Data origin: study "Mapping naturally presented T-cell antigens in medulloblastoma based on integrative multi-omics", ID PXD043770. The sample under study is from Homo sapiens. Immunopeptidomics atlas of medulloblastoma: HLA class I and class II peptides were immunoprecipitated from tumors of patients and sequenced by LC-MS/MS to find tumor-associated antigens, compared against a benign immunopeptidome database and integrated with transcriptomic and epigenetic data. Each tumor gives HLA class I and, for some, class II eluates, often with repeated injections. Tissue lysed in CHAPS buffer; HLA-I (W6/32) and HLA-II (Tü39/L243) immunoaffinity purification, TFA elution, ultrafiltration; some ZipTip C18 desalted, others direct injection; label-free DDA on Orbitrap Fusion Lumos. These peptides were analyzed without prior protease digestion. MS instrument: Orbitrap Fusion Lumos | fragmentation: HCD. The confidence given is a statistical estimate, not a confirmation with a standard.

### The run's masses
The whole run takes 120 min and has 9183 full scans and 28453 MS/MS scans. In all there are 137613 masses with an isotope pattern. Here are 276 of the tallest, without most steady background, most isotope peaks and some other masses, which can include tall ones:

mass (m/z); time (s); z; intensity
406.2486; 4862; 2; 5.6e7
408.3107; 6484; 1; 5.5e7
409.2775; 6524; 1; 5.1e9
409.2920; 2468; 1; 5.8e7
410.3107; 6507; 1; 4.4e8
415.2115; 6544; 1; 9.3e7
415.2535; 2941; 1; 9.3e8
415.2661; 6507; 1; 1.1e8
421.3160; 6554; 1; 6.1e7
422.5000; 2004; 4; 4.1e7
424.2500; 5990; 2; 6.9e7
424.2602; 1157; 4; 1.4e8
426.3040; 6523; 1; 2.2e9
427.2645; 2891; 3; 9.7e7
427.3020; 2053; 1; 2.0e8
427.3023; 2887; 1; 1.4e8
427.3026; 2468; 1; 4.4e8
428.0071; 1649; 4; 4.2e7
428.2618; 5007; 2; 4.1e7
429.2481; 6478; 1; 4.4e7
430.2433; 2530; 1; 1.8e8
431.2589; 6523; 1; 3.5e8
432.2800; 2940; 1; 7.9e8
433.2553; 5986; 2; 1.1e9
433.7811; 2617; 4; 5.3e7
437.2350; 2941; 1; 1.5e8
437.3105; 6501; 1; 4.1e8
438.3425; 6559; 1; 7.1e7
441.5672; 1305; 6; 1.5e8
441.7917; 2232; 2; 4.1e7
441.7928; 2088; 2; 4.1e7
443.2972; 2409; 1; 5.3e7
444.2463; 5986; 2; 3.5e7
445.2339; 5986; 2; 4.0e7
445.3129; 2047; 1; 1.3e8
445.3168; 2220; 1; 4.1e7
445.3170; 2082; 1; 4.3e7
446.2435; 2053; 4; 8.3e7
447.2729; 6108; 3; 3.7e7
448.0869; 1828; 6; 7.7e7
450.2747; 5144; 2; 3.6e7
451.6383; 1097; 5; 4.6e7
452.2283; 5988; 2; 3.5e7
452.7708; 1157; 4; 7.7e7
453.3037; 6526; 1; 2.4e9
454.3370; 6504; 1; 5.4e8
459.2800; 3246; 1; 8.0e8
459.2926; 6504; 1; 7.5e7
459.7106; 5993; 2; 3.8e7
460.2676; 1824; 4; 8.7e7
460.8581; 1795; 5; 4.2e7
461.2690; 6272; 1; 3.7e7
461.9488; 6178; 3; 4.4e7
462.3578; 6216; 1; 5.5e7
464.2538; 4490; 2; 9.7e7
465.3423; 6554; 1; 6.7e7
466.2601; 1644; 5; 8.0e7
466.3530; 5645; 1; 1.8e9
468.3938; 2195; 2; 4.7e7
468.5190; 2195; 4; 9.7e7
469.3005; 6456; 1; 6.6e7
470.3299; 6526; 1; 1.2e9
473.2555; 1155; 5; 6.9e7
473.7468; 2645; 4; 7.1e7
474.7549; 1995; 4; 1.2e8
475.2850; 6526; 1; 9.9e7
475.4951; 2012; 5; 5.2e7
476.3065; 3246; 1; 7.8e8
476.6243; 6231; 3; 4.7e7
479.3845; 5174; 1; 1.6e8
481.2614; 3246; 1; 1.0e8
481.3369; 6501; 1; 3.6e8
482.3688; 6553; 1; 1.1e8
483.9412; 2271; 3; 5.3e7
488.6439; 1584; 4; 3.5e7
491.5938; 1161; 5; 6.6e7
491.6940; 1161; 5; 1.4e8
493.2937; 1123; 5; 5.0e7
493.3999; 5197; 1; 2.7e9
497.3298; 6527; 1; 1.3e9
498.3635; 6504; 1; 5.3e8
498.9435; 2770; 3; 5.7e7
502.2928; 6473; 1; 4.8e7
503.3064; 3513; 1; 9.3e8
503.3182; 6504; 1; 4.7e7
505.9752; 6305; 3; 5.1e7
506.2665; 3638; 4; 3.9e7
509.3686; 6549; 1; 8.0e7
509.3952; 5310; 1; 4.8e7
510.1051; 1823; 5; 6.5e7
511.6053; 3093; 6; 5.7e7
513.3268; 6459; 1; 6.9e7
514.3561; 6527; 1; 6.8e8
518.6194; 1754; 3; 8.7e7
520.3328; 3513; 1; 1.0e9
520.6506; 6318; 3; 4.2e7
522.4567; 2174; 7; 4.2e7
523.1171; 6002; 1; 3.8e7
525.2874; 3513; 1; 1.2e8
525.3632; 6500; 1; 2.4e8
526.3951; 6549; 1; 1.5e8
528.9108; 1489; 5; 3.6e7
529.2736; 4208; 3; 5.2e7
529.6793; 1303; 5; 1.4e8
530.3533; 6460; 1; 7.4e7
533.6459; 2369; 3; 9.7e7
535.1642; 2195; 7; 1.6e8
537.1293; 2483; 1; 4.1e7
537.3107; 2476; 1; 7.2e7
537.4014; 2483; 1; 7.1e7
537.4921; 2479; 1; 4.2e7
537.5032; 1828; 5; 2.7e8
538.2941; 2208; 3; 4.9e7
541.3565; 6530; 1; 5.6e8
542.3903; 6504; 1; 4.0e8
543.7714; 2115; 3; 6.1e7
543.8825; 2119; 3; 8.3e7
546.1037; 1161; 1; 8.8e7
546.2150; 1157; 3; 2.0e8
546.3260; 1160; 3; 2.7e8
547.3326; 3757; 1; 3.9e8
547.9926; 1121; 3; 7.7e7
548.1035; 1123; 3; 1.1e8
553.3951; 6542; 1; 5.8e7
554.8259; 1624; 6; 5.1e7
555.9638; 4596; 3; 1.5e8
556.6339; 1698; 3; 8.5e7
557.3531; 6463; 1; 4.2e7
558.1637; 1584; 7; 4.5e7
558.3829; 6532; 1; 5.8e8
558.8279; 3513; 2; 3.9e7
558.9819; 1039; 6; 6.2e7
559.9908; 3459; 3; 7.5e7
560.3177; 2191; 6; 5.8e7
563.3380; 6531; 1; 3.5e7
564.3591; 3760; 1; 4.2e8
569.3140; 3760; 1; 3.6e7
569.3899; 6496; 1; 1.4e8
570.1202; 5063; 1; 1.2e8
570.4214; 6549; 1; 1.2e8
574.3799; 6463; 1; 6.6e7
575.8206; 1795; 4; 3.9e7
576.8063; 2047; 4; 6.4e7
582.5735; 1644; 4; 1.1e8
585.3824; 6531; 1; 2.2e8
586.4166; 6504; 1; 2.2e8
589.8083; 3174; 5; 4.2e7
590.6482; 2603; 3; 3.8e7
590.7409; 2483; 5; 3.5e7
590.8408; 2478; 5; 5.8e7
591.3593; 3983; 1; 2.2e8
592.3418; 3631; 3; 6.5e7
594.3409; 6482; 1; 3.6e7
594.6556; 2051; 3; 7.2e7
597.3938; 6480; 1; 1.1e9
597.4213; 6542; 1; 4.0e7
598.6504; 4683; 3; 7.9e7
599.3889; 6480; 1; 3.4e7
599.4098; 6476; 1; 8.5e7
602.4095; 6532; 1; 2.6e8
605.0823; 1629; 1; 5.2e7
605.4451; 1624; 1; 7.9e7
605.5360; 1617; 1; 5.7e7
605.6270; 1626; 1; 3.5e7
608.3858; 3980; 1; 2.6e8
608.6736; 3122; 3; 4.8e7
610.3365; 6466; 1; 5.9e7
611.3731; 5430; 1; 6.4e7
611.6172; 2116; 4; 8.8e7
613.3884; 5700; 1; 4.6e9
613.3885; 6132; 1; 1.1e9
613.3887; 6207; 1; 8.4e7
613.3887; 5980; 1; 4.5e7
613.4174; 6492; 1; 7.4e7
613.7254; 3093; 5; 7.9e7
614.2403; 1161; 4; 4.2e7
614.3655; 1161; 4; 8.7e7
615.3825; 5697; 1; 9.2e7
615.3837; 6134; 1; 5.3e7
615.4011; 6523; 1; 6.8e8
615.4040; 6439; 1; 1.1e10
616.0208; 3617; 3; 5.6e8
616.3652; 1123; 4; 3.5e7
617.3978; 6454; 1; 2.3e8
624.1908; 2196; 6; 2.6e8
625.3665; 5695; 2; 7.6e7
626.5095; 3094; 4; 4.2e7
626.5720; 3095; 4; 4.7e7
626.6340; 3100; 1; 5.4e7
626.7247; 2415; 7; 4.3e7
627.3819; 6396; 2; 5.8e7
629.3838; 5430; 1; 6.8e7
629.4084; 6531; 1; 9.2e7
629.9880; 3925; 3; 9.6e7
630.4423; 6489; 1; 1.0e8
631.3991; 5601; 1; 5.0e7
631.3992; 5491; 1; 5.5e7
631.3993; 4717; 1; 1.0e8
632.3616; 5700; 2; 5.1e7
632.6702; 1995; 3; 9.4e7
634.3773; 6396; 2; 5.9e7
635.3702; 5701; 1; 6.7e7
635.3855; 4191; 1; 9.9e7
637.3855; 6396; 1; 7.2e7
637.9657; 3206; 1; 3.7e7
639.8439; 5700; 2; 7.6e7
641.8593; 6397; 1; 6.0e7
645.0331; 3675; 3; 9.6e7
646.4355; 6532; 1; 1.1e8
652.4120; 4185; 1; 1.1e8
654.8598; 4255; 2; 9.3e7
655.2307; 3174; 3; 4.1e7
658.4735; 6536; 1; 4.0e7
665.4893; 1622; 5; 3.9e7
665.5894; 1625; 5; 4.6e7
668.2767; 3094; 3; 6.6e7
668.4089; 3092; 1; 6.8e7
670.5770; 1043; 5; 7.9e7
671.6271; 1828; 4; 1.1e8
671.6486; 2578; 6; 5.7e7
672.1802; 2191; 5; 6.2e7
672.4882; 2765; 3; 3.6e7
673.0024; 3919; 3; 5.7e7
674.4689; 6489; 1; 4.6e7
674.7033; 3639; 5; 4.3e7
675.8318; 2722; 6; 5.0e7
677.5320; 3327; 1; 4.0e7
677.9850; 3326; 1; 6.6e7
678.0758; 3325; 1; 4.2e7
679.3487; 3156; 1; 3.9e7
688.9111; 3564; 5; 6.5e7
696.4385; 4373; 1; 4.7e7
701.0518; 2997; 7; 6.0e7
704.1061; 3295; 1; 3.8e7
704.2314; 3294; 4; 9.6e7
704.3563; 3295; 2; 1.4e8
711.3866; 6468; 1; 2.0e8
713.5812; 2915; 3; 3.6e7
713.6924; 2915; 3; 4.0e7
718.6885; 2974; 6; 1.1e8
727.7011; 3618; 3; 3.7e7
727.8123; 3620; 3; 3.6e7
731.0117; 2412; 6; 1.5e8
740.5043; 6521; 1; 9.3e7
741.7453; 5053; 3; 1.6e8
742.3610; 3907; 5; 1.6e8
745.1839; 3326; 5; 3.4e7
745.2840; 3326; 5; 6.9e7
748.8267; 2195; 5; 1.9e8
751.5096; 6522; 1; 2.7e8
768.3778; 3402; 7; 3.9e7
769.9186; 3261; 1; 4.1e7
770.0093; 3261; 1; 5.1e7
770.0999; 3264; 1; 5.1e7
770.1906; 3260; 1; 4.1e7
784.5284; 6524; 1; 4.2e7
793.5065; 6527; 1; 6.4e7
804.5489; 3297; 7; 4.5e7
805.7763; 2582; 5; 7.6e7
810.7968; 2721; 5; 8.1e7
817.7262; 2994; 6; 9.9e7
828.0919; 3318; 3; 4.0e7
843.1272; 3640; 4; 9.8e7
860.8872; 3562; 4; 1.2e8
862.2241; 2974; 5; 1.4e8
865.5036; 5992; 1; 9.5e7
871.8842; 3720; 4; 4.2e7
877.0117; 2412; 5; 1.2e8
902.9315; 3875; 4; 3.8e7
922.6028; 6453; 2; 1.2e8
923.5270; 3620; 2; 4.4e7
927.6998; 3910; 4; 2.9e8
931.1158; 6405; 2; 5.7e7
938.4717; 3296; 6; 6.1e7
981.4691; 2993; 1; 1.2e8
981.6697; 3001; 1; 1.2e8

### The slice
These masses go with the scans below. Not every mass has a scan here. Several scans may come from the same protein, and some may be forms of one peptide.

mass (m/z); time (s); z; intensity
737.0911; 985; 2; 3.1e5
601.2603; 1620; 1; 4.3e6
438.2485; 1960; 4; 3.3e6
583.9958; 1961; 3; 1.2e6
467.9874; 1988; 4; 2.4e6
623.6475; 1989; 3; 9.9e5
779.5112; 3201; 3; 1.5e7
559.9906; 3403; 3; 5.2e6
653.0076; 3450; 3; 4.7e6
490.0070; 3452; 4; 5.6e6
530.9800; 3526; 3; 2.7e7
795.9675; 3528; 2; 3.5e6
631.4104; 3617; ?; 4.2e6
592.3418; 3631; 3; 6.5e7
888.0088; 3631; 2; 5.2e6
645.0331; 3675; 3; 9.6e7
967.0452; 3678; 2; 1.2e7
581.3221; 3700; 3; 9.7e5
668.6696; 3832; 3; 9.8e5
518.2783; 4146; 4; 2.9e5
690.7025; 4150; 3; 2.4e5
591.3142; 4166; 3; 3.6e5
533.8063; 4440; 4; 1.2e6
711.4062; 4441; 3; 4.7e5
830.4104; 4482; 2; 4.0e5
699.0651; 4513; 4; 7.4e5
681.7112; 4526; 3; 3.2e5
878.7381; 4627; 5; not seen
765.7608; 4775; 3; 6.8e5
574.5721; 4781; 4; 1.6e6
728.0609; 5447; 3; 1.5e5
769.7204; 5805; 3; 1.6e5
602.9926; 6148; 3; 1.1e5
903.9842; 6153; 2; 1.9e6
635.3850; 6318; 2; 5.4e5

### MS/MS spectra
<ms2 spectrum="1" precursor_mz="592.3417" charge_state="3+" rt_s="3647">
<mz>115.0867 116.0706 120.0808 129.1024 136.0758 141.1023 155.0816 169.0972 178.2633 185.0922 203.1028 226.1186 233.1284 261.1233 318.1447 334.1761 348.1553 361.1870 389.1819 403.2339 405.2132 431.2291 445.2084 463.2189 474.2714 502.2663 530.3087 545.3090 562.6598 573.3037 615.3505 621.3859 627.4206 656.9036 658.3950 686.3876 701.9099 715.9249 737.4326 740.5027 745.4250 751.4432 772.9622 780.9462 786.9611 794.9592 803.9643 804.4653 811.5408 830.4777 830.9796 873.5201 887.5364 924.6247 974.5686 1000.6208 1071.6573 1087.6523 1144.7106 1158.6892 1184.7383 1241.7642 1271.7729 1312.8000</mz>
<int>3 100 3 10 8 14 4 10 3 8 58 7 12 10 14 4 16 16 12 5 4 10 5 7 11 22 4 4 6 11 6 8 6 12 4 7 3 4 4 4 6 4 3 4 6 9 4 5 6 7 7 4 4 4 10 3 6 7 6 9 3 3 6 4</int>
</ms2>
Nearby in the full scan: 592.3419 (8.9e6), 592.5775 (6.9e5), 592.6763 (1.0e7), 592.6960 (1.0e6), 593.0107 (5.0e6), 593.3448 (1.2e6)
Suggested sequence: APGYLAITKKVAVPYSP, 0.98
Peak annotations: 116.07: y1, 203.10: y2, 502.27: b5, 361.19: a4, 348.16: y3-H2O, 141.10: a2, 318.14: internal-PGY, 233.13: internal-PY-CO, 656.90: b13^2+, 389.18: b4, 573.30: b6, 474.27: a5, 261.12: internal-PY, 431.23: internal-PGYL, 169.10: b2, 794.96: y15-H2O^2+, 185.09: y2-H2O, 136.08: Imm-Y, 830.98: b16^2+ isotope, 226.12: b3, 686.39: b7, 463.22: y4, 830.48: b16^2+, 786.96: b15^2+, 615.35: internal-PGYLAI, 445.21: y4-H2O, 804.47: y15^2+ isotope, 155.08: internal-PG, 1312.80: b13, 405.21: internal-GYLA, 334.18: internal-GYL, 545.31: a6, 658.40: a7, 803.96: y15^2+

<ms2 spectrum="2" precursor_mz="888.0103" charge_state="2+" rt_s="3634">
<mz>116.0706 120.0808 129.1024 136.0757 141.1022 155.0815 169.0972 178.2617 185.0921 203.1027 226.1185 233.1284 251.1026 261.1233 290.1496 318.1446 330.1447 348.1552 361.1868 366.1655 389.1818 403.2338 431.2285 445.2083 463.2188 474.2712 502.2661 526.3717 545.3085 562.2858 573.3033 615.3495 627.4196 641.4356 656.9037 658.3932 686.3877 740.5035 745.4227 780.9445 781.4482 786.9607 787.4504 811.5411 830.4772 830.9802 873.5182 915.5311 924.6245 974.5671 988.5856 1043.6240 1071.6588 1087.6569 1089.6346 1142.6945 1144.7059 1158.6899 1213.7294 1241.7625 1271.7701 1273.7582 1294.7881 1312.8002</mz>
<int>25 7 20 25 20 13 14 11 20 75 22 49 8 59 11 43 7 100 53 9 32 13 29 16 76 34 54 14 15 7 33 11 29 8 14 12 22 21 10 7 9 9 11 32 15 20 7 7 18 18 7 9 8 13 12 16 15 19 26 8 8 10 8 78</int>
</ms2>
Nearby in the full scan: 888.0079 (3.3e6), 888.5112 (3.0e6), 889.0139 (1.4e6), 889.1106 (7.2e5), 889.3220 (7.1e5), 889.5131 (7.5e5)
Same neutral mass as scan 1, at another charge and at about the same time. Shared peaks include scan 1's b7, b13, b13^2+, b15^2+, b16^2+, y1, y2 and y4.
Suggested sequence: APGYLAITKKVAVPYSP, 0.99
Peak annotations: 348.16: y3-H2O, 1312.80: b13, 463.22: y4, 203.10: y2, 261.12: internal-PY, 502.27: b5, 361.19: a4, 233.13: internal-PY-CO, 318.14: internal-PGY, 474.27: a5, 573.30: b6, 389.18: b4, 431.23: internal-PGYL, 1213.73: b12, 116.07: y1, 136.08: Imm-Y, 686.39: b7, 226.12: b3, 141.10: a2, 185.09: y2-H2O, 830.98: b16^2+ isotope, 445.21: y4-H2O, 1142.69: b11, 830.48: b16^2+, 545.31: a6, 656.90: b13^2+, 169.10: b2, 155.08: internal-PG, 658.39: a7, 1089.63: y10, 615.35: internal-PGYLAI, 1273.76: y12, 1043.62: b10, 786.96: b15^2+, 366.17: y3, 1294.79: b13-H2O, 251.10: internal-YS, 915.53: b9, 562.29: y5, 988.59: y9

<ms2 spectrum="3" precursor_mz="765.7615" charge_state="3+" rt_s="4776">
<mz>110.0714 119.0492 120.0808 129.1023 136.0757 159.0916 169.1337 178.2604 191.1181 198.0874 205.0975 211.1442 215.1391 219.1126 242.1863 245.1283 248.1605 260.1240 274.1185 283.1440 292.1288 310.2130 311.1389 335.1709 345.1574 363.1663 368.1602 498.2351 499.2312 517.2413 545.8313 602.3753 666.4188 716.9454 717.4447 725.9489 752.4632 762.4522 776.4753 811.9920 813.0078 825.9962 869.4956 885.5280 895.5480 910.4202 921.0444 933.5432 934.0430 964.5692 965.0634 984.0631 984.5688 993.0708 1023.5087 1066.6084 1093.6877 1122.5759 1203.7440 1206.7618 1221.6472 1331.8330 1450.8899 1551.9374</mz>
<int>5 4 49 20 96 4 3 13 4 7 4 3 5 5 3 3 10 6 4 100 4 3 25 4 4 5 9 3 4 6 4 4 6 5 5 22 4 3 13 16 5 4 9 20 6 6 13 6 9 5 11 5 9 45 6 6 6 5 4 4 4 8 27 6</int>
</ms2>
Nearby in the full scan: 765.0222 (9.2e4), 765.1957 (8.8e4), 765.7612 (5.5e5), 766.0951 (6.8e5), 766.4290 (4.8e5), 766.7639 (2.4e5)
Suggested sequence: YFGSAFATPFLVVRHQLLKT, 0.99
Peak annotations: 283.14: a2, 136.08: Imm-Y, 120.08: Imm-F, 993.07: y18^2+, 1450.89: y12, 311.14: b2, 725.95: y12^2+, 885.53: y15^2+, 811.99: y14^2+, 921.04: y16^2+, 776.48: y13^2+, 965.06: y17^2+ isotope, 248.16: y2, 368.16: b3, 984.57: y18-H2O^2+ isotope, 1066.61: y19^2+, 1093.69: y9, 895.55: y7, 1551.94: y13, 219.11: internal-AF, 984.06: y18-H2O^2+, 964.57: y17^2+, 717.44: y12-H2O^2+ isotope, 716.95: y12-H2O^2+, 363.17: internal-FGSA, 110.07: Imm-H, 292.13: internal-FGS, 274.12: internal-FGS-H2O, 191.12: internal-AF-CO, 205.10: internal-FG, 1206.76: y10, 245.13: internal-PF, 242.19: internal-LK

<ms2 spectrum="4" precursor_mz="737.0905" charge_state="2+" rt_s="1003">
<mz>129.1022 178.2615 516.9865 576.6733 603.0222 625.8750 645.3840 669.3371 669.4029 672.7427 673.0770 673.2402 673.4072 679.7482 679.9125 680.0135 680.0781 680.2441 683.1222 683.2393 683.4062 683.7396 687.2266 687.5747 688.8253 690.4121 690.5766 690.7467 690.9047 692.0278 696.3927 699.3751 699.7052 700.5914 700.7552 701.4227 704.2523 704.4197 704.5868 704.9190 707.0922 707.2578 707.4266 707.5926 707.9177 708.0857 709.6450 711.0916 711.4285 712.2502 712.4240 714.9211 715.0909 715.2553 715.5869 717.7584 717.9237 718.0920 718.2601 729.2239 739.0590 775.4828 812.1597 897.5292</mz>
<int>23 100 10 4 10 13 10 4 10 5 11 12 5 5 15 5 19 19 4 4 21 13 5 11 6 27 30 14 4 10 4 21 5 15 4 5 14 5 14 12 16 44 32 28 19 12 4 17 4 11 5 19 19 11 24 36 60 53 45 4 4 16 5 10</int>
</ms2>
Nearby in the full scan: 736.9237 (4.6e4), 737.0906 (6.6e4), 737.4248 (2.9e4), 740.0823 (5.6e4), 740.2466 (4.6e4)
Suggested sequence: no reliable match

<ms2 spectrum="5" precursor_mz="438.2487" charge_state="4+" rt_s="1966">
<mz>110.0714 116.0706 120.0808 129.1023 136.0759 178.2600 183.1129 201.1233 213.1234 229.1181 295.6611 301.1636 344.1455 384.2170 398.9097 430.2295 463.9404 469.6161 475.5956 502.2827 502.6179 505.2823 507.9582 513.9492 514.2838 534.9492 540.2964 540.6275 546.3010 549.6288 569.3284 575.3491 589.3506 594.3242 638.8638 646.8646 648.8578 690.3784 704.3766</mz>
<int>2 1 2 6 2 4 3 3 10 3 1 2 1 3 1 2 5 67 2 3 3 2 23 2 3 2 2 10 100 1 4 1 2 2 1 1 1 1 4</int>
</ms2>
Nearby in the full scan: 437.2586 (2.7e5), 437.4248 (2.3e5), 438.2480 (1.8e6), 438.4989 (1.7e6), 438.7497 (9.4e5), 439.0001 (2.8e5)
Suggested sequence: LDDIRKIERNRQPP, 0.99
Peak annotations: 546.30: y13^3+, 469.62: y11^3+, 507.96: y12^3+, 213.12: y2, 569.33: y9^2+, 201.12: a2, 384.22: y6^2+, 229.12: b2, 505.28: y8^2+, 116.07: y1, 638.86: y10-NH3^2+, 344.15: b3

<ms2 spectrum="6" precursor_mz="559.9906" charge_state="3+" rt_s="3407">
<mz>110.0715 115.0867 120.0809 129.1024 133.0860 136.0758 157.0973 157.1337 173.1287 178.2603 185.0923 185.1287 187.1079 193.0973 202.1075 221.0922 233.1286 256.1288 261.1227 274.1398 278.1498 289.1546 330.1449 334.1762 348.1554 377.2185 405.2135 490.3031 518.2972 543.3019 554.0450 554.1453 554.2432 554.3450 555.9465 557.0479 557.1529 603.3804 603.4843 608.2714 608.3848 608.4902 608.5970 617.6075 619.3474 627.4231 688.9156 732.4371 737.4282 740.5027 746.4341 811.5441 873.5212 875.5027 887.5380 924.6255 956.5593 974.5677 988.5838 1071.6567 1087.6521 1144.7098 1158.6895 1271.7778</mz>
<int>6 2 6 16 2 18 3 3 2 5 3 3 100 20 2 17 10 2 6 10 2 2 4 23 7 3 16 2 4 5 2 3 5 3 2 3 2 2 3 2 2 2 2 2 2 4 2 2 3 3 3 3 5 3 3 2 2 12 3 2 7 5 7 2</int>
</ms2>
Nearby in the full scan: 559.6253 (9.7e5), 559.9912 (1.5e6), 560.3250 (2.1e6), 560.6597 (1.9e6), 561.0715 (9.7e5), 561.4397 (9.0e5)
Suggested sequence: GYLAITKKVAVPYSPA, 0.99
Peak annotations: 187.11: y2, 334.18: b3, 193.10: a2, 136.08: Imm-Y, 221.09: b2, 405.21: b4, 233.13: internal-PY-CO, 274.14: y3, 348.16: internal-PYS, 261.12: internal-PY, 1144.71: b11, 518.30: b5, 330.14: internal-PYS-H2O, 185.09: internal-SP, 377.22: a4, 185.13: internal-LA, 157.10: internal-SP-CO, 157.13: internal-LA-CO, 746.43: b14^2+, 737.43: b14-H2O^2+, 490.30: a5, 619.35: b6, 256.13: y3-H2O

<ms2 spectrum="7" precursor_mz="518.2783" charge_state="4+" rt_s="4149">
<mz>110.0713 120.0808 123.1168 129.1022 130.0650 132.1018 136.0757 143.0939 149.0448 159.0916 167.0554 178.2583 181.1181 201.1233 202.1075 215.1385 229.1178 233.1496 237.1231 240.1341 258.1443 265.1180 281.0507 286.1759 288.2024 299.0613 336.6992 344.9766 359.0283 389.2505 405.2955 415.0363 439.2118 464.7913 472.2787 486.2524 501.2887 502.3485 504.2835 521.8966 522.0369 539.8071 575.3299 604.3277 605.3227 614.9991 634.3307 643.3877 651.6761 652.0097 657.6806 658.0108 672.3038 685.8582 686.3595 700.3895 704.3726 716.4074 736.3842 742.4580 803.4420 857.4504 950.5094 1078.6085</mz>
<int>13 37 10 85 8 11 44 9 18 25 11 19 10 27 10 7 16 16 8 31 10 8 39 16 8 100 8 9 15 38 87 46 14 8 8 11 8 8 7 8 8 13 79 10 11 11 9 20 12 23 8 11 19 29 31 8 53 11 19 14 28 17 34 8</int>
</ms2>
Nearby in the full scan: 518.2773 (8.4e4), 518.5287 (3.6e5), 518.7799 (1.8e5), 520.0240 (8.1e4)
Suggested sequence: VEKELTYEKFVEWTRL, 0.99
Peak annotations: 575.33: y4, 704.37: y5, 136.08: Imm-Y, 389.25: y3, 120.08: Imm-F, 950.51: y7, 240.13: internal-EK-H2O, 686.36: y5-H2O, 685.86: y10^2+, 803.44: y6, 201.12: a2, 159.09: Imm-W, 736.38: y11^2+, 857.45: y13^2+, 229.12: b2, 539.81: y8^2+, 486.25: b4, 132.10: y1, 658.01: y15^3+ isotope, 604.33: y9^2+, 258.14: internal-EK, 634.33: b10^2+, 237.12: internal-TY-CO, 265.12: internal-TY, 1078.61: y8, 657.68: y15^3+, 288.20: y2, 700.39: b6, 472.28: internal-KELT, 504.28: internal-EKFV, 215.14: internal-LT

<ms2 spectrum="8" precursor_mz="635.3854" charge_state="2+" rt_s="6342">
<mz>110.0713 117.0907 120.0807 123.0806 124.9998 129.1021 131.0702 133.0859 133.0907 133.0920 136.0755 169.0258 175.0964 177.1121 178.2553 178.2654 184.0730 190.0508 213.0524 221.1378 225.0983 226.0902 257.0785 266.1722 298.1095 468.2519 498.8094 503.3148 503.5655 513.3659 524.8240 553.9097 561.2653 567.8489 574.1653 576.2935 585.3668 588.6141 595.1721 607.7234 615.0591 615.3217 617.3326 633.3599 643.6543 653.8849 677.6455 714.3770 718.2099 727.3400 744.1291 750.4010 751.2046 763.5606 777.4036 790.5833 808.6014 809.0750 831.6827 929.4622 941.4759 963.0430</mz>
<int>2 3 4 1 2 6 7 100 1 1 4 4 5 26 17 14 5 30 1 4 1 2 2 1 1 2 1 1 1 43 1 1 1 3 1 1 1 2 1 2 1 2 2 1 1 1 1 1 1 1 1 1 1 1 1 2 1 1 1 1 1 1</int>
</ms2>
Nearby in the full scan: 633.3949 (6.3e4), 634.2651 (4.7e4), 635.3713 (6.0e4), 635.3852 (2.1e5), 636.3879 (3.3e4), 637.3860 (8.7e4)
Suggested sequence: no reliable match

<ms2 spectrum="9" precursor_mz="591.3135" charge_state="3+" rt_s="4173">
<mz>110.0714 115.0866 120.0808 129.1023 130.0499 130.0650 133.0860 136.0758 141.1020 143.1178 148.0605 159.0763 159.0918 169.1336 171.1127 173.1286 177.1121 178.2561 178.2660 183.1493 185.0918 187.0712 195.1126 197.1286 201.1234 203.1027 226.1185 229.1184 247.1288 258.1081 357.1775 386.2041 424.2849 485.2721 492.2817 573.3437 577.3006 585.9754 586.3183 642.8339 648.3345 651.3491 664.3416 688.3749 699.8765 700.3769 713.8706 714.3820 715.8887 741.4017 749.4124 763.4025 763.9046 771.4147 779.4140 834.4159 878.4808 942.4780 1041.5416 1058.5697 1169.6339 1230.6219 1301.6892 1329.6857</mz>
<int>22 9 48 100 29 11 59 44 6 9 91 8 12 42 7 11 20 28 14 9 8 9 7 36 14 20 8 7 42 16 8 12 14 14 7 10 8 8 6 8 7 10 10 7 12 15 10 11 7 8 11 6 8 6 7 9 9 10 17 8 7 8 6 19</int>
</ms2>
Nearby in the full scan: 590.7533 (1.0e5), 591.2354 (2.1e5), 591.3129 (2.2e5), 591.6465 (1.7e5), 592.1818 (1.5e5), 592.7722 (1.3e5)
Suggested sequence: VPPPSITWYKDAAVVE, 0.99
Peak annotations: 148.06: y1, 136.08: Imm-Y, 247.13: y2, 169.13: a2, 197.13: b2, 130.05: y1-H2O, 1041.54: b9, 258.11: internal-DAA, 386.20: internal-KDAA, 159.09: Imm-W, 573.34: b6-H2O, 713.87: b13^2+, 878.48: b8, 642.83: b11^2+, 763.90: b14^2+ isotope, 357.18: internal-DAAV, 492.28: internal-PPPSI, 1169.63: b10, 229.12: y2-H2O, 763.40: b14^2+

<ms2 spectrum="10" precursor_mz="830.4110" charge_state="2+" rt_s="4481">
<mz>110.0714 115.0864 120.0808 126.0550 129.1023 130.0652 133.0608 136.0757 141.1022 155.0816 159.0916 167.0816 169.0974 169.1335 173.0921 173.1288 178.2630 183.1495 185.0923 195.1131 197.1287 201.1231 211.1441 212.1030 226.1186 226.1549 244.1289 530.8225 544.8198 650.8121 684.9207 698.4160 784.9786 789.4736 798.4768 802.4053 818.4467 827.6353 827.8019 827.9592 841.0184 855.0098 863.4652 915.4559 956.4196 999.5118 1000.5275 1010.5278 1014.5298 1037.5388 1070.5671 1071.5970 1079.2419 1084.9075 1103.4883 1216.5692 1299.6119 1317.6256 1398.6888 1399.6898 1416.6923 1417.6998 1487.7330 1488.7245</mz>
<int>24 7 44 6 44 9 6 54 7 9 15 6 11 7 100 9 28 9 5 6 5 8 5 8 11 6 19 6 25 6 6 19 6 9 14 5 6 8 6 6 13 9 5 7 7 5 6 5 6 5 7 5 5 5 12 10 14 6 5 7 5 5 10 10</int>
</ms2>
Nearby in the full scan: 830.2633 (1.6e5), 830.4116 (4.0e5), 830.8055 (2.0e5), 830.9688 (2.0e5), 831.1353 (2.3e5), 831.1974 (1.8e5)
Suggested sequence: ADNGFLSHNFLTVAPG, 0.90
Peak annotations: 173.09: y2, 120.08: Imm-F, 110.07: Imm-H, 244.13: y3, 1299.61: b12-H2O, 1103.49: b10, 226.12: y3-H2O, 1488.72: b14 isotope, 1487.73: b14, 1216.57: b11, 155.08: y2-H2O, 956.42: b9, 1399.69: b13-H2O isotope, 818.45: y8, 1317.63: b12, 650.81: b12-NH3^2+, 1398.69: b13-H2O, 1417.70: b13 isotope, 1416.69: b13

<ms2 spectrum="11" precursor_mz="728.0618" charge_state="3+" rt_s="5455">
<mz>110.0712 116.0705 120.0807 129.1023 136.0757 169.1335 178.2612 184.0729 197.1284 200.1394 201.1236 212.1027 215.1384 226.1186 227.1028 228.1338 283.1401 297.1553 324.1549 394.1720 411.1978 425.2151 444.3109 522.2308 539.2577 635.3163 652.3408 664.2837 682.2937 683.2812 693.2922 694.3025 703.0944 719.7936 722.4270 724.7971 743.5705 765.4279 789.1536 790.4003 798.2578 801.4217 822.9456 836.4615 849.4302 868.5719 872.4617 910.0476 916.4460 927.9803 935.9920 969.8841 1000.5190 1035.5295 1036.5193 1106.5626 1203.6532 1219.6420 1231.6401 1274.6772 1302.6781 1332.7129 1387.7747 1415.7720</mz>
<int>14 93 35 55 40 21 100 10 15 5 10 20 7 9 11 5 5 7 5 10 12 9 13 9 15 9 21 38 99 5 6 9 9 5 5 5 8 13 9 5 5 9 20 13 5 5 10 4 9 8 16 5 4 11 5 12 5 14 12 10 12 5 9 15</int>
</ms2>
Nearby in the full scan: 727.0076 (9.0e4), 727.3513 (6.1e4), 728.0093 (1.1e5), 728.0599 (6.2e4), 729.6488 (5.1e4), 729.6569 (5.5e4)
Suggested sequence: NPAQQILAYAGFRLTPEPVP, 0.99
Peak annotations: 116.07: y1, 136.08: Imm-Y, 120.08: Imm-F, 652.34: b6, 212.10: b2, 822.95: b15^2+, 935.99: b17^2+, 197.13: y2-H2O, 539.26: b5, 836.46: b8, 765.43: b7, 411.20: b4, 394.17: b4-NH3, 635.32: b6-NH3, 425.22: internal-PAQQ, 522.23: b5-NH3, 215.14: y2, 297.16: internal-PAQ, 283.14: b3, 324.15: internal-PEP

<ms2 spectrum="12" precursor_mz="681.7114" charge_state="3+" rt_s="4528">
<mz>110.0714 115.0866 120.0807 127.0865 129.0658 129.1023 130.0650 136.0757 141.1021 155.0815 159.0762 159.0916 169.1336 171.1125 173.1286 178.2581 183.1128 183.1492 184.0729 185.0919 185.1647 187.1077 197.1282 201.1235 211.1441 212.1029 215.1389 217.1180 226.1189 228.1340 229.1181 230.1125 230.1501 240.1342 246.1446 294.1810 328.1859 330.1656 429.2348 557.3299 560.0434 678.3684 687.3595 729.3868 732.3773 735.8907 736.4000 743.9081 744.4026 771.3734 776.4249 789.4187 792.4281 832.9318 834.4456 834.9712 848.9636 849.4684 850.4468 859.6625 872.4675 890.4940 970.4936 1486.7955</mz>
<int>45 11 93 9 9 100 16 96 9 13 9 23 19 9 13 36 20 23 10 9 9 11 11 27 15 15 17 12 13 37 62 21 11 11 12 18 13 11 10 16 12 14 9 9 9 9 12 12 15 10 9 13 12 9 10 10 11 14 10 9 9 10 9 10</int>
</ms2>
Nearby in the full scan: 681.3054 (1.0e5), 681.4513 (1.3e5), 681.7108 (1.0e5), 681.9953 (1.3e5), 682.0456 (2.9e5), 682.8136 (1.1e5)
Suggested sequence: IDVTKSYYQKFLPLTQV, 0.99
Peak annotations: 136.08: Imm-Y, 120.08: Imm-F, 229.12: b2, 228.13: y2-H2O, 201.12: a2, 557.33: b5, 849.47: y14-H2O^2+, 328.19: b3, 789.42: b7-H2O, 246.14: y2, 743.91: b12^2+, 792.43: b13^2+, 848.96: b14^2+, 330.17: y3-NH3, 429.23: b4, 890.49: b15-H2O^2+, 1486.80: b12, 970.49: b8, 687.36: b11^2+

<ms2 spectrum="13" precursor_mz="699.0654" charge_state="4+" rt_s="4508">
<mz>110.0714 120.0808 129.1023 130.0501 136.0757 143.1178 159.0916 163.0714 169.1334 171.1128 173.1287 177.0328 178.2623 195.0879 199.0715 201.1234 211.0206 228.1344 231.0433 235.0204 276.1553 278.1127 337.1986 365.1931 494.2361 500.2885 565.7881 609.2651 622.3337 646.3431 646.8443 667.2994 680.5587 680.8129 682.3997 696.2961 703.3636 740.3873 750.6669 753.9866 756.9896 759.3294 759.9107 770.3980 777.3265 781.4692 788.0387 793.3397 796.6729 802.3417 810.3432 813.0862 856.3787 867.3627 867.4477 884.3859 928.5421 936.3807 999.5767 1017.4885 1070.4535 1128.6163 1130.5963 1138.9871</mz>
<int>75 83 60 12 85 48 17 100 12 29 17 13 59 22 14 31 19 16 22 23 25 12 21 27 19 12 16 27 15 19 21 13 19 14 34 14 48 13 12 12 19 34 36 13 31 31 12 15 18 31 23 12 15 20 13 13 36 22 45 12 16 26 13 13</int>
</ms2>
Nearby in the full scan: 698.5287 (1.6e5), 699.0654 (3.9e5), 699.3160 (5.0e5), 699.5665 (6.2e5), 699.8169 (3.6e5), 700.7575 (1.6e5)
Suggested sequence: no reliable match

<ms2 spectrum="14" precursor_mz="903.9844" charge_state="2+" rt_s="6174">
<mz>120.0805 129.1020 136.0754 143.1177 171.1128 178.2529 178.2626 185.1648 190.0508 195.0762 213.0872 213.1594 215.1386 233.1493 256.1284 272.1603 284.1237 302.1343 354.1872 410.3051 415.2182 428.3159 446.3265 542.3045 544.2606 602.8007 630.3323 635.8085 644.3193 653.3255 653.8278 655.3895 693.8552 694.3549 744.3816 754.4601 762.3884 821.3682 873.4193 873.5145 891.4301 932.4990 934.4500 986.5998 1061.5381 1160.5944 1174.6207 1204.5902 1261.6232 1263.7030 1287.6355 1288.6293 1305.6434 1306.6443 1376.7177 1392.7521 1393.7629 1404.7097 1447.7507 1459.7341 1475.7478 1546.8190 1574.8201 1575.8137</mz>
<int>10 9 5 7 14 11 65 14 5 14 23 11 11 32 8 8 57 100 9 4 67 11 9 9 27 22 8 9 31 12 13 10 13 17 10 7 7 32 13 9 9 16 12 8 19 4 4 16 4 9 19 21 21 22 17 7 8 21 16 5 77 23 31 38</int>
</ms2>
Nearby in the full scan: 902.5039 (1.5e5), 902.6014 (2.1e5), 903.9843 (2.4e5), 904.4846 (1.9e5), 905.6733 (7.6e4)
Suggested sequence: (ac)-TSALENYINRTVAVIT, 0.99
Peak annotations: 302.13: b3, 1475.75: b13, 415.22: b4, 284.12: b3-H2O, 1575.81: b14 isotope, 233.15: y2, 821.37: b7, 644.32: b11-H2O^2+, 1574.82: b14, 544.26: b5, 213.09: b2-H2O, 1546.82: a14, 602.80: b10^2+, 1306.64: b11 isotope, 1404.71: b12, 1288.63: b11-H2O isotope, 1305.64: b11, 1287.64: b11-H2O, 694.35: b12-H2O^2+ isotope, 1376.72: a12, 1447.75: a13, 1204.59: b10, 185.16: internal-VI-CO, 171.11: internal-VA, 653.83: b11^2+ isotope, 693.86: b12-H2O^2+, 653.33: b11^2+, 934.45: b8, 215.14: y2-H2O, 213.16: internal-VI, 1263.70: y11, 873.51: y8, 272.16: internal-SAL, 1393.76: y12 isotope, 986.60: y9, 143.12: internal-VA-CO, 1392.75: y12, 136.08: Imm-Y

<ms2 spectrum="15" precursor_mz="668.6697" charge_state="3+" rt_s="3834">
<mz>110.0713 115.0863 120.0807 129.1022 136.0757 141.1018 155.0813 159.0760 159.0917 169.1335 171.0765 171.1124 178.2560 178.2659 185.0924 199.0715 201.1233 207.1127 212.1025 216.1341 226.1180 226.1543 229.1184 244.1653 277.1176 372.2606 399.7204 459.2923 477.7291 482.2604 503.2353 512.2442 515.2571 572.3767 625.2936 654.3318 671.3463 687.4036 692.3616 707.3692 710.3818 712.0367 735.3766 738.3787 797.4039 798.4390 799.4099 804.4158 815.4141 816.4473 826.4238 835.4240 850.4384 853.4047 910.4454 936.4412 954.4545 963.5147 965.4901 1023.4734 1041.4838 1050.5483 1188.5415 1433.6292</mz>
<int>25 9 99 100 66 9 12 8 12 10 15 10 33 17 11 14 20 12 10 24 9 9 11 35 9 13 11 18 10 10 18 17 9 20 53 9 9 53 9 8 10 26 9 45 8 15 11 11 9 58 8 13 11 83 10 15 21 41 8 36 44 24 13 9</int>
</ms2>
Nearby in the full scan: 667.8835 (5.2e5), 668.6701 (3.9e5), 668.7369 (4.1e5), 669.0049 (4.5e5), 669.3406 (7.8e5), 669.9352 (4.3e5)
Suggested sequence: (pyro)-QDRELLDTSFEDLSKPK, 0.99
Peak annotations: 129.10: y1-H2O, 120.08: Imm-F, 853.40: b7, 816.45: y7, 625.29: b5, 687.40: y6, 738.38: b6, 1041.48: b9, 963.51: y8, 1023.47: b9-H2O, 244.17: y2, 1050.55: y9, 216.13: internal-SK, 954.45: b8, 201.12: internal-LS, 572.38: y5, 459.29: y4, 512.24: b9-H2O^2+, 798.44: y7-H2O, 936.44: b8-H2O, 199.07: a2, 372.26: y3, 229.12: internal-LD, 399.72: y7-H2O^2+, 482.26: y8^2+, 477.73: b8^2+, 710.38: a6, 277.12: internal-FE, 226.15: y2-H2O

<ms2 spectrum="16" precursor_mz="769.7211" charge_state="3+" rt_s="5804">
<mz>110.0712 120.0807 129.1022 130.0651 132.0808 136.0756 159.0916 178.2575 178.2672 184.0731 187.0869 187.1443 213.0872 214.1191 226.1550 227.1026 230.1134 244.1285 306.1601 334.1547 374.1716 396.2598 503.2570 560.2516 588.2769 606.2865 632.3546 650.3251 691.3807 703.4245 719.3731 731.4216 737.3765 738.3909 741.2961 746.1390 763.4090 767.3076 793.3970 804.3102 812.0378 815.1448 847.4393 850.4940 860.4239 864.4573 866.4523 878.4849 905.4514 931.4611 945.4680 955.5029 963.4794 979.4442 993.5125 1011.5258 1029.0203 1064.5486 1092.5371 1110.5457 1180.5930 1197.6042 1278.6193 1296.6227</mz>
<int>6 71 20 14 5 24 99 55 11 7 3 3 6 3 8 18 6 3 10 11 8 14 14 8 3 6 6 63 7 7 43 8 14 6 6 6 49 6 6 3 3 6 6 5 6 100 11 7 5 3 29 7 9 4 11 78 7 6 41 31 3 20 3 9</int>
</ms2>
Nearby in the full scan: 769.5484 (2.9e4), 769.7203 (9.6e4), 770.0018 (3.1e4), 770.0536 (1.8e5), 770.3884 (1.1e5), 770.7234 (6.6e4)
Suggested sequence: EPDPKGIPEFWFTIFRNVD, 0.99
Peak annotations: 864.46: y7, 159.09: Imm-W, 1011.53: y8, 120.08: Imm-F, 650.33: y5, 763.41: y6, 719.37: b7-H2O, 1092.54: b10-H2O, 1110.55: b10, 945.47: b9-H2O, 1197.60: y9, 227.10: b2, 503.26: y4, 737.38: b7, 396.26: internal-PKGI, 993.51: y8-H2O, 334.15: internal-FW, 306.16: internal-FW-CO, 1296.62: b11, 963.48: b9, 374.17: internal-PEF, 226.16: internal-PK, 560.25: internal-PEFW, 1029.02: b17-H2O^2+, 213.09: internal-PD, 606.29: b6-H2O, 1278.62: b11-H2O, 214.12: internal-NV

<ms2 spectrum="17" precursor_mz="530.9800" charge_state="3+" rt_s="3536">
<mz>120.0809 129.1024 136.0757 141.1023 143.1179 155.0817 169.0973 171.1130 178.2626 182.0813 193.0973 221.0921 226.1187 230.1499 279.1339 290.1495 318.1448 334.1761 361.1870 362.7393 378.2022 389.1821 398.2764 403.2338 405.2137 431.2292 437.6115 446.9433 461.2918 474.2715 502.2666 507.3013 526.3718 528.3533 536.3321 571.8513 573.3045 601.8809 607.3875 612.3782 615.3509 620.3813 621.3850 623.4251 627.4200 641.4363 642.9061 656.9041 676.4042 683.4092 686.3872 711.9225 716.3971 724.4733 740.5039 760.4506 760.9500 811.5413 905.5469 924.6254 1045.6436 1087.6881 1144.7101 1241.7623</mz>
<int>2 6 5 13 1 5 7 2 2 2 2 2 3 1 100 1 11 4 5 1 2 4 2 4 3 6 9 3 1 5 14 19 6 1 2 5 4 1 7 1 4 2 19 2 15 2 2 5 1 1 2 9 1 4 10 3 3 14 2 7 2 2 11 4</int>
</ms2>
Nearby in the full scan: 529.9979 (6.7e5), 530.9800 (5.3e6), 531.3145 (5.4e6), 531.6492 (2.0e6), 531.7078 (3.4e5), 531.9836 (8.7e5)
Against scan 1, this peptide measures about 184.09 Da lighter. The peaks in common include scan 1's b2, b3, b4, b5, b6, b7 and b13^2+. Shifted by that mass, divided by the ion's charge: scan 1's y4 to 279.13 (y2 here), y15^2+ to 711.92 (y13^2+ here).
Suggested sequence: APGYLAITKKVAVPY, 0.99
Peak annotations: 279.13: y2, 507.30: y14^3+, 502.27: b5, 141.10: a2, 318.14: internal-PGY, 711.92: y13^2+, 169.10: b2, 431.23: y4-H2O, 571.85: b11^2+, 656.90: b13^2+, 136.08: Imm-Y, 361.19: a4, 474.27: a5, 155.08: internal-PG, 615.35: internal-PGYLAI, 573.30: b6, 389.18: b4, 334.18: internal-GYL, 760.95: y14^2+ isotope, 226.12: b3, 760.45: y14^2+, 405.21: internal-GYLA, 193.10: internal-GY-CO, 378.20: y3, 221.09: internal-GY, 905.55: y8, 398.28: internal-KVAV, 182.08: y1, 686.39: b7, 536.33: y10-H2O^2+, 171.11: internal-VA, 143.12: internal-VA-CO, 601.88: y11^2+, 683.41: y12^2+, 230.15: internal-TK, 676.40: y6

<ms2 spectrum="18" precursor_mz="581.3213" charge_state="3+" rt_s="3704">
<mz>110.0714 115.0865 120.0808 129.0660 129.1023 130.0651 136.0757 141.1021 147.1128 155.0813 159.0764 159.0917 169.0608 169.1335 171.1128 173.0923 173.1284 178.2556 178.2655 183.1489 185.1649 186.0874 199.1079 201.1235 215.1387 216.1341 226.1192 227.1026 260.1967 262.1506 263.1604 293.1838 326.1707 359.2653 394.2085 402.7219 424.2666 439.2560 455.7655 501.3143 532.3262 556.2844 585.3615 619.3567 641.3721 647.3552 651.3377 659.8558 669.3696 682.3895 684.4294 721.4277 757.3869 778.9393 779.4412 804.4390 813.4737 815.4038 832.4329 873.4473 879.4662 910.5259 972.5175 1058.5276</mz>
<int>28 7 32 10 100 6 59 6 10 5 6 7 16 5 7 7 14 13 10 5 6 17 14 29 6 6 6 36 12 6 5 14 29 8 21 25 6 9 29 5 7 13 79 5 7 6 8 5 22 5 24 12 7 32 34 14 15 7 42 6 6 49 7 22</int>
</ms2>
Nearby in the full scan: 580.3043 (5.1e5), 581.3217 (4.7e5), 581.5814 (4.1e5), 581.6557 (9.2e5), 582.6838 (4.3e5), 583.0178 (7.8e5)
Suggested sequence: GQDVRLYPEVPEVLK, 0.99
Peak annotations: 129.10: y1-H2O, 585.36: y5, 136.08: Imm-Y, 910.53: y8, 832.43: b7, 227.10: internal-PE, 779.44: y13^2+ isotope, 778.94: y13^2+, 326.17: internal-PEV, 455.77: y8^2+, 684.43: y6, 1058.53: b9, 669.37: b6, 186.09: b2, 169.06: b2-NH3, 813.47: y7, 804.44: a7, 199.11: internal-PE-CO, 293.18: y5^2+, 556.28: b5, 721.43: y12^2+, 260.20: y2, 147.11: y1, 439.26: internal-PEVL, 359.27: y3, 651.34: internal-PEVPEV, 641.37: a6, 815.40: b7-NH3, 532.33: internal-VRLY

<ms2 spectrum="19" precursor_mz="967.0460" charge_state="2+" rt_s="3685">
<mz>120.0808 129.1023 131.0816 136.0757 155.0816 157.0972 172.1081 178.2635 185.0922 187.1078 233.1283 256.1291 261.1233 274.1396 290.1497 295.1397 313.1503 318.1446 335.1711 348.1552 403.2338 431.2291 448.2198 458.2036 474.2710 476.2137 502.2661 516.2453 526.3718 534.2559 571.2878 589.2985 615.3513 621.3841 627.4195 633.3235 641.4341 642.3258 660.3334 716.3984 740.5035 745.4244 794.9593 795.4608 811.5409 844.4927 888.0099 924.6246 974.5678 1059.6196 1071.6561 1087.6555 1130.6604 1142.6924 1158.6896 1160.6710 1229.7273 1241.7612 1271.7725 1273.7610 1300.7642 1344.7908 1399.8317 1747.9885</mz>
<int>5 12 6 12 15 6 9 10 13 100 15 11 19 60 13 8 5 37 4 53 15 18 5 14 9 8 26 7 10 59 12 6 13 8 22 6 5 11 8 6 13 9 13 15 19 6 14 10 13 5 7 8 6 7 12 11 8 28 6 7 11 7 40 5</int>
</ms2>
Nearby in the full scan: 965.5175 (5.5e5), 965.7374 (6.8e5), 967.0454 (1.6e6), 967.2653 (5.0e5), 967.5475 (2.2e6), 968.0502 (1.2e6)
Compared with scan 2, this peptide measures about 158.07 Da heavier. Shifted by that mass: scan 2's b5 to 660.33 (b7 here), b11 to 1300.76 (b13 here), y1 to 274.14 (y3 here).
Suggested sequence: SAPGYLAITKKVAVPYSPA, 0.99
Peak annotations: 187.11: y2, 274.14: y3, 534.26: y5, 348.16: internal-PYS, 1399.83: b14, 318.14: internal-PGY, 502.27: internal-PGYLA, 261.12: internal-PY, 431.23: internal-PGYL, 233.13: internal-PY-CO, 155.08: internal-PG, 458.20: b5-H2O, 888.01: y17^2+, 185.09: internal-SP, 615.35: internal-PGYLAI, 136.08: Imm-Y, 571.29: b6-H2O, 1300.76: b13, 256.13: b3, 642.33: b7-H2O, 1160.67: y11, 295.14: b4-H2O, 1229.73: b12, 476.21: b5, 660.33: b7, 1273.76: y12, 516.25: y5-H2O, 1344.79: y13, 633.32: y6, 157.10: internal-SP-CO, 1130.66: b11, 589.30: b6, 131.08: a2, 448.22: a5, 1059.62: y10, 313.15: b4

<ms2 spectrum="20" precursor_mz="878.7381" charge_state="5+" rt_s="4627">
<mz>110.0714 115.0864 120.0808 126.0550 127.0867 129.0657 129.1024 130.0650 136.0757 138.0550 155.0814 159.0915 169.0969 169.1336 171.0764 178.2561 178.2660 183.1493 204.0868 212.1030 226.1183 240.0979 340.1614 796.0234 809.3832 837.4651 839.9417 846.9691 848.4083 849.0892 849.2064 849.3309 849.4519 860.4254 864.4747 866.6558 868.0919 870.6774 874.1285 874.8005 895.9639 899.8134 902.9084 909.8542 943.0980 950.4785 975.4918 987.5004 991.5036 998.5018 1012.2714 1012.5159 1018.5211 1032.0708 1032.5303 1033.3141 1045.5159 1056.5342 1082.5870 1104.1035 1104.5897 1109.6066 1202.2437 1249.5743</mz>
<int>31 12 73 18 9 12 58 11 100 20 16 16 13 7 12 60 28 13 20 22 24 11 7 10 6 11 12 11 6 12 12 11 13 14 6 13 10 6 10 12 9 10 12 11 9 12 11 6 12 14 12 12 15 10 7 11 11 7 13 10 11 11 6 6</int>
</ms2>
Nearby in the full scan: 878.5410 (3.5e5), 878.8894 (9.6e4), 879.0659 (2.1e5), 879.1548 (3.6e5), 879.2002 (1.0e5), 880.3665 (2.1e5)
Suggested sequence: unidentified

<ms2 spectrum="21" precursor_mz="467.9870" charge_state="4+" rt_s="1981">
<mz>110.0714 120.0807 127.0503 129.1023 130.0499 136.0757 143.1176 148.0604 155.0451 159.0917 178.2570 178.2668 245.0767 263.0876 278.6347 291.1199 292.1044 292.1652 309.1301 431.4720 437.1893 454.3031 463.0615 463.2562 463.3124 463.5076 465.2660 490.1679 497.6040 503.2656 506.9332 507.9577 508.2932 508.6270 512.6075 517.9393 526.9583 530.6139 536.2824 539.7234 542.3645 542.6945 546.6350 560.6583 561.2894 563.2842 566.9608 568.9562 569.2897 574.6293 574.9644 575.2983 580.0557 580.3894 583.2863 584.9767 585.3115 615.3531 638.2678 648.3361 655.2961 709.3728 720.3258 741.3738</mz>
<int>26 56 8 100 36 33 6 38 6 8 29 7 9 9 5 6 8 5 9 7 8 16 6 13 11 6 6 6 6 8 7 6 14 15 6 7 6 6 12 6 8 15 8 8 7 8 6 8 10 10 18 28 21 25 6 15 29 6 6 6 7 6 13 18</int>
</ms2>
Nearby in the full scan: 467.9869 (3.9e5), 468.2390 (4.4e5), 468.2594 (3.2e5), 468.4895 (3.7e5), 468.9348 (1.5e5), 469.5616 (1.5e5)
Suggested sequence: GNHQFAKYKSFKVADE, 0.90
Peak annotations: 120.08: Imm-F, 148.06: y1, 130.05: y1-H2O, 136.08: Imm-Y, 575.30: b15^3+ 2nd isotope, 110.07: Imm-H, 574.96: b15^3+ isotope, 536.28: b14^3+, 574.63: b15^3+, 263.09: y2, 309.13: b3, 245.08: y2-H2O, 292.10: b3-NH3, 437.19: b4, 655.30: b6, 561.29: y5, 638.27: b6-NH3, 155.05: b2-NH3, 512.61: b13^3+, 291.12: b3-H2O

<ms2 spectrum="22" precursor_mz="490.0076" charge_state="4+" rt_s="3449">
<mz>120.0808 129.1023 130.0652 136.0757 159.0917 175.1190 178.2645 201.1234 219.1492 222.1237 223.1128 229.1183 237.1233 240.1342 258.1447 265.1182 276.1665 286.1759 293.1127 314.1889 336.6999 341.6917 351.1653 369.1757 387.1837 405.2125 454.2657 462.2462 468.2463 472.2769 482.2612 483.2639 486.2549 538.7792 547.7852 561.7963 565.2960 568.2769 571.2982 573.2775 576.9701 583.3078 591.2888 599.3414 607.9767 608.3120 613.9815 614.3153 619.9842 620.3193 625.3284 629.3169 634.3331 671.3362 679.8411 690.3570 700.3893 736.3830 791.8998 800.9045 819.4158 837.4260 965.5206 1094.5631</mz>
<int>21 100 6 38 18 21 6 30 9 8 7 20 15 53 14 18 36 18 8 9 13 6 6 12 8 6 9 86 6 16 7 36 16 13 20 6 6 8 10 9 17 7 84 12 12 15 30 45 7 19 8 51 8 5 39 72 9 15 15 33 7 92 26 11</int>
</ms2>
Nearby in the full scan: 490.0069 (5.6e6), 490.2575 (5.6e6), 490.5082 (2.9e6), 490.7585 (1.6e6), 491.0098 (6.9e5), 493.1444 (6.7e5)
Relative to scan 7, this peptide measures about 113.08 Da lighter. Recurring here: that scan's b2, b4, b6 and b10^2+. Moved by the same mass: scan 7's y2 to 175.12 (y1 here), y3 to 276.17 (y2 here), y4 to 462.25 (y3 here), y5 to 591.29 (y4 here), y6 to 690.36 (y5 here).
Suggested sequence: VEKELTYEKFVEWTR, 0.99
Peak annotations: 837.43: y6, 462.25: y3, 591.29: y4, 690.36: y5, 240.13: internal-EK-H2O, 629.32: y9^2+, 679.84: y10^2+, 136.08: Imm-Y, 483.26: y7^2+, 276.17: y2, 800.90: y12^2+, 201.12: a2, 965.52: y7, 175.12: y1, 120.08: Imm-F, 547.79: y8^2+, 229.12: b2, 265.12: internal-TY, 159.09: Imm-W, 576.97: y13^3+, 472.28: internal-KELT, 486.25: b4, 237.12: internal-TY-CO, 736.38: y11^2+, 791.90: y12-H2O^2+, 258.14: internal-EK, 538.78: y8-H2O^2+, 599.34: b5, 1094.56: y8, 700.39: b6, 573.28: y4-H2O, 293.11: internal-YE, 568.28: internal-YEKF, 634.33: b10^2+, 625.33: b10-H2O^2+, 223.11: y3-NH3^2+, 619.98: y14^3+, 819.42: y6-H2O, 468.25: b4-H2O, 405.21: internal-EKF, 341.69: b6-H2O^2+

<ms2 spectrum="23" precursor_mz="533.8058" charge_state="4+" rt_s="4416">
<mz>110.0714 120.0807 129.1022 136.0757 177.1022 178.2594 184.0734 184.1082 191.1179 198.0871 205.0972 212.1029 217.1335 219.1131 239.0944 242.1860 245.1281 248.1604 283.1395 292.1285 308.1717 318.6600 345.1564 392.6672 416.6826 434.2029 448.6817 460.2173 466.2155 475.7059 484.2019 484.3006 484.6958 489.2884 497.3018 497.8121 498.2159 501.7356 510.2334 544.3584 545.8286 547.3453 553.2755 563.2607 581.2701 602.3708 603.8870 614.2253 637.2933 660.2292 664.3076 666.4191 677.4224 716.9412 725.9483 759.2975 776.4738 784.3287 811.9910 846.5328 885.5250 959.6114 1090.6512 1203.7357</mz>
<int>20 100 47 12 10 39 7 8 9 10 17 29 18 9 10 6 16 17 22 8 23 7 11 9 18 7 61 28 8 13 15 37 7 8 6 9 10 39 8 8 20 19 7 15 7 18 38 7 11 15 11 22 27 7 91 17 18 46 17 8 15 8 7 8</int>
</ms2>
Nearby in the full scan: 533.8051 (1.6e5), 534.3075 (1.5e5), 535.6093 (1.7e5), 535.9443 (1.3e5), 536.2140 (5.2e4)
Against scan 3, the neutral mass is about 163.07 Da lighter. Recurring here: that scan's y2, y12^2+, y13^2+, y14^2+ and y15^2+. Shifted by that mass: that scan's b3 to 205.10 (b2 here).
Suggested sequence: FGSAFATPFLVVRHQLLKT, 0.99
Peak annotations: 120.08: Imm-F, 725.95: y12^2+, 603.89: y10^2+, 484.30: y12^3+, 677.42: y11^2+, 110.07: Imm-H, 547.35: y9^2+, 217.13: internal-PF-CO, 776.47: y13^2+, 811.99: y14^2+, 248.16: y2, 205.10: b2, 245.13: internal-PF, 885.53: y15^2+, 563.26: b6-H2O, 345.16: b4-H2O, 664.31: b7-H2O, 177.10: a2, 219.11: internal-AF, 191.12: internal-AF-CO, 497.81: y8^2+, 292.13: b3, 510.23: b5, 581.27: b6, 716.94: y12-H2O^2+, 553.28: a6, 242.19: internal-LK

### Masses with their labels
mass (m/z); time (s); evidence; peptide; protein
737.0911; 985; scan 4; unassigned; -
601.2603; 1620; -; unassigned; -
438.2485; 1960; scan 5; LDDIRKIERNRQPP; PPP5C
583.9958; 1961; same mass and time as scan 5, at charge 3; LDDIRKIERNRQPP; PPP5C
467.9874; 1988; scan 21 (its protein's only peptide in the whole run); GNHQFAKYKSFKVADE; FCN1 (rests on one peptide)
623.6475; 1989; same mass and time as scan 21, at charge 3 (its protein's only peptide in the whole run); GNHQFAKYKSFKVADE; FCN1 (rests on one peptide)
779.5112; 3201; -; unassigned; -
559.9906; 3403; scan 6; GYLAITKKVAVPYSPA; CPE
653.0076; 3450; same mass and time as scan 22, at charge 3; VEKELTYEKFVEWTR; SERPINB6
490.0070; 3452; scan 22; VEKELTYEKFVEWTR; SERPINB6
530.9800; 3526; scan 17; APGYLAITKKVAVPY; CPE
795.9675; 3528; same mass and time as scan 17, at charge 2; APGYLAITKKVAVPY; CPE
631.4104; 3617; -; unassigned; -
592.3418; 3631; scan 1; APGYLAITKKVAVPYSP; CPE
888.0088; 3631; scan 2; APGYLAITKKVAVPYSP; CPE
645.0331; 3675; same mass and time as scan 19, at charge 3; SAPGYLAITKKVAVPYSPA; CPE
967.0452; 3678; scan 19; SAPGYLAITKKVAVPYSPA; CPE
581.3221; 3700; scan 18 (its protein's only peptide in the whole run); GQDVRLYPEVPEVLK; MDP1 (rests on one peptide)
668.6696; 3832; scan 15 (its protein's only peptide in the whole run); (pyro)-QDRELLDTSFEDLSKPK; RPP38 (rests on one peptide)
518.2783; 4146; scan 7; VEKELTYEKFVEWTRL; SERPINB6
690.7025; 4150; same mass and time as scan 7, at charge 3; VEKELTYEKFVEWTRL; SERPINB6
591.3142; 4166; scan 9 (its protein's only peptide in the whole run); VPPPSITWYKDAAVVE; SDK2 (rests on one peptide)
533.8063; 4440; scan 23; FGSAFATPFLVVRHQLLKT; COX7C
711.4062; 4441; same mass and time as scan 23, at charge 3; FGSAFATPFLVVRHQLLKT; COX7C
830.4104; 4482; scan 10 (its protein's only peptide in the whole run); ADNGFLSHNFLTVAPG; TNS3 (rests on one peptide)
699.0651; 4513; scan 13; unassigned; -
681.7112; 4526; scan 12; IDVTKSYYQKFLPLTQV; DCTN5
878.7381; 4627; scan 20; unassigned; -
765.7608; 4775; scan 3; YFGSAFATPFLVVRHQLLKT; COX7C
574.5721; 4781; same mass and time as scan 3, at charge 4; YFGSAFATPFLVVRHQLLKT; COX7C
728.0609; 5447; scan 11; NPAQQILAYAGFRLTPEPVP; TMEM255B
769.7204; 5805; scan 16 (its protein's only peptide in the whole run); EPDPKGIPEFWFTIFRNVD; NAP1L4 (rests on one peptide)
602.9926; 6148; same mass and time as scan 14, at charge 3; (ac)-TSALENYINRTVAVIT; LSM8
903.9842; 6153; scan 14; (ac)-TSALENYINRTVAVIT; LSM8
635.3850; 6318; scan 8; unassigned; -

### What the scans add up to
- Scans 1, 2, 6, 17 and 19: 4 peptides of Carboxypeptidase E (CPE, P16870). These scans cover residues 424-442 of its 476 residues.
- Scans 3 and 23: 2 peptides of Cytochrome c oxidase subunit 7C, mitochondrial (COX7C, P15954). These scans cover residues 44-63 of its 63 residues.
- Scans 7 and 22: 2 peptides of Serpin B6 (SERPINB6, P35237). These scans cover residues 244-259 of its 376 residues.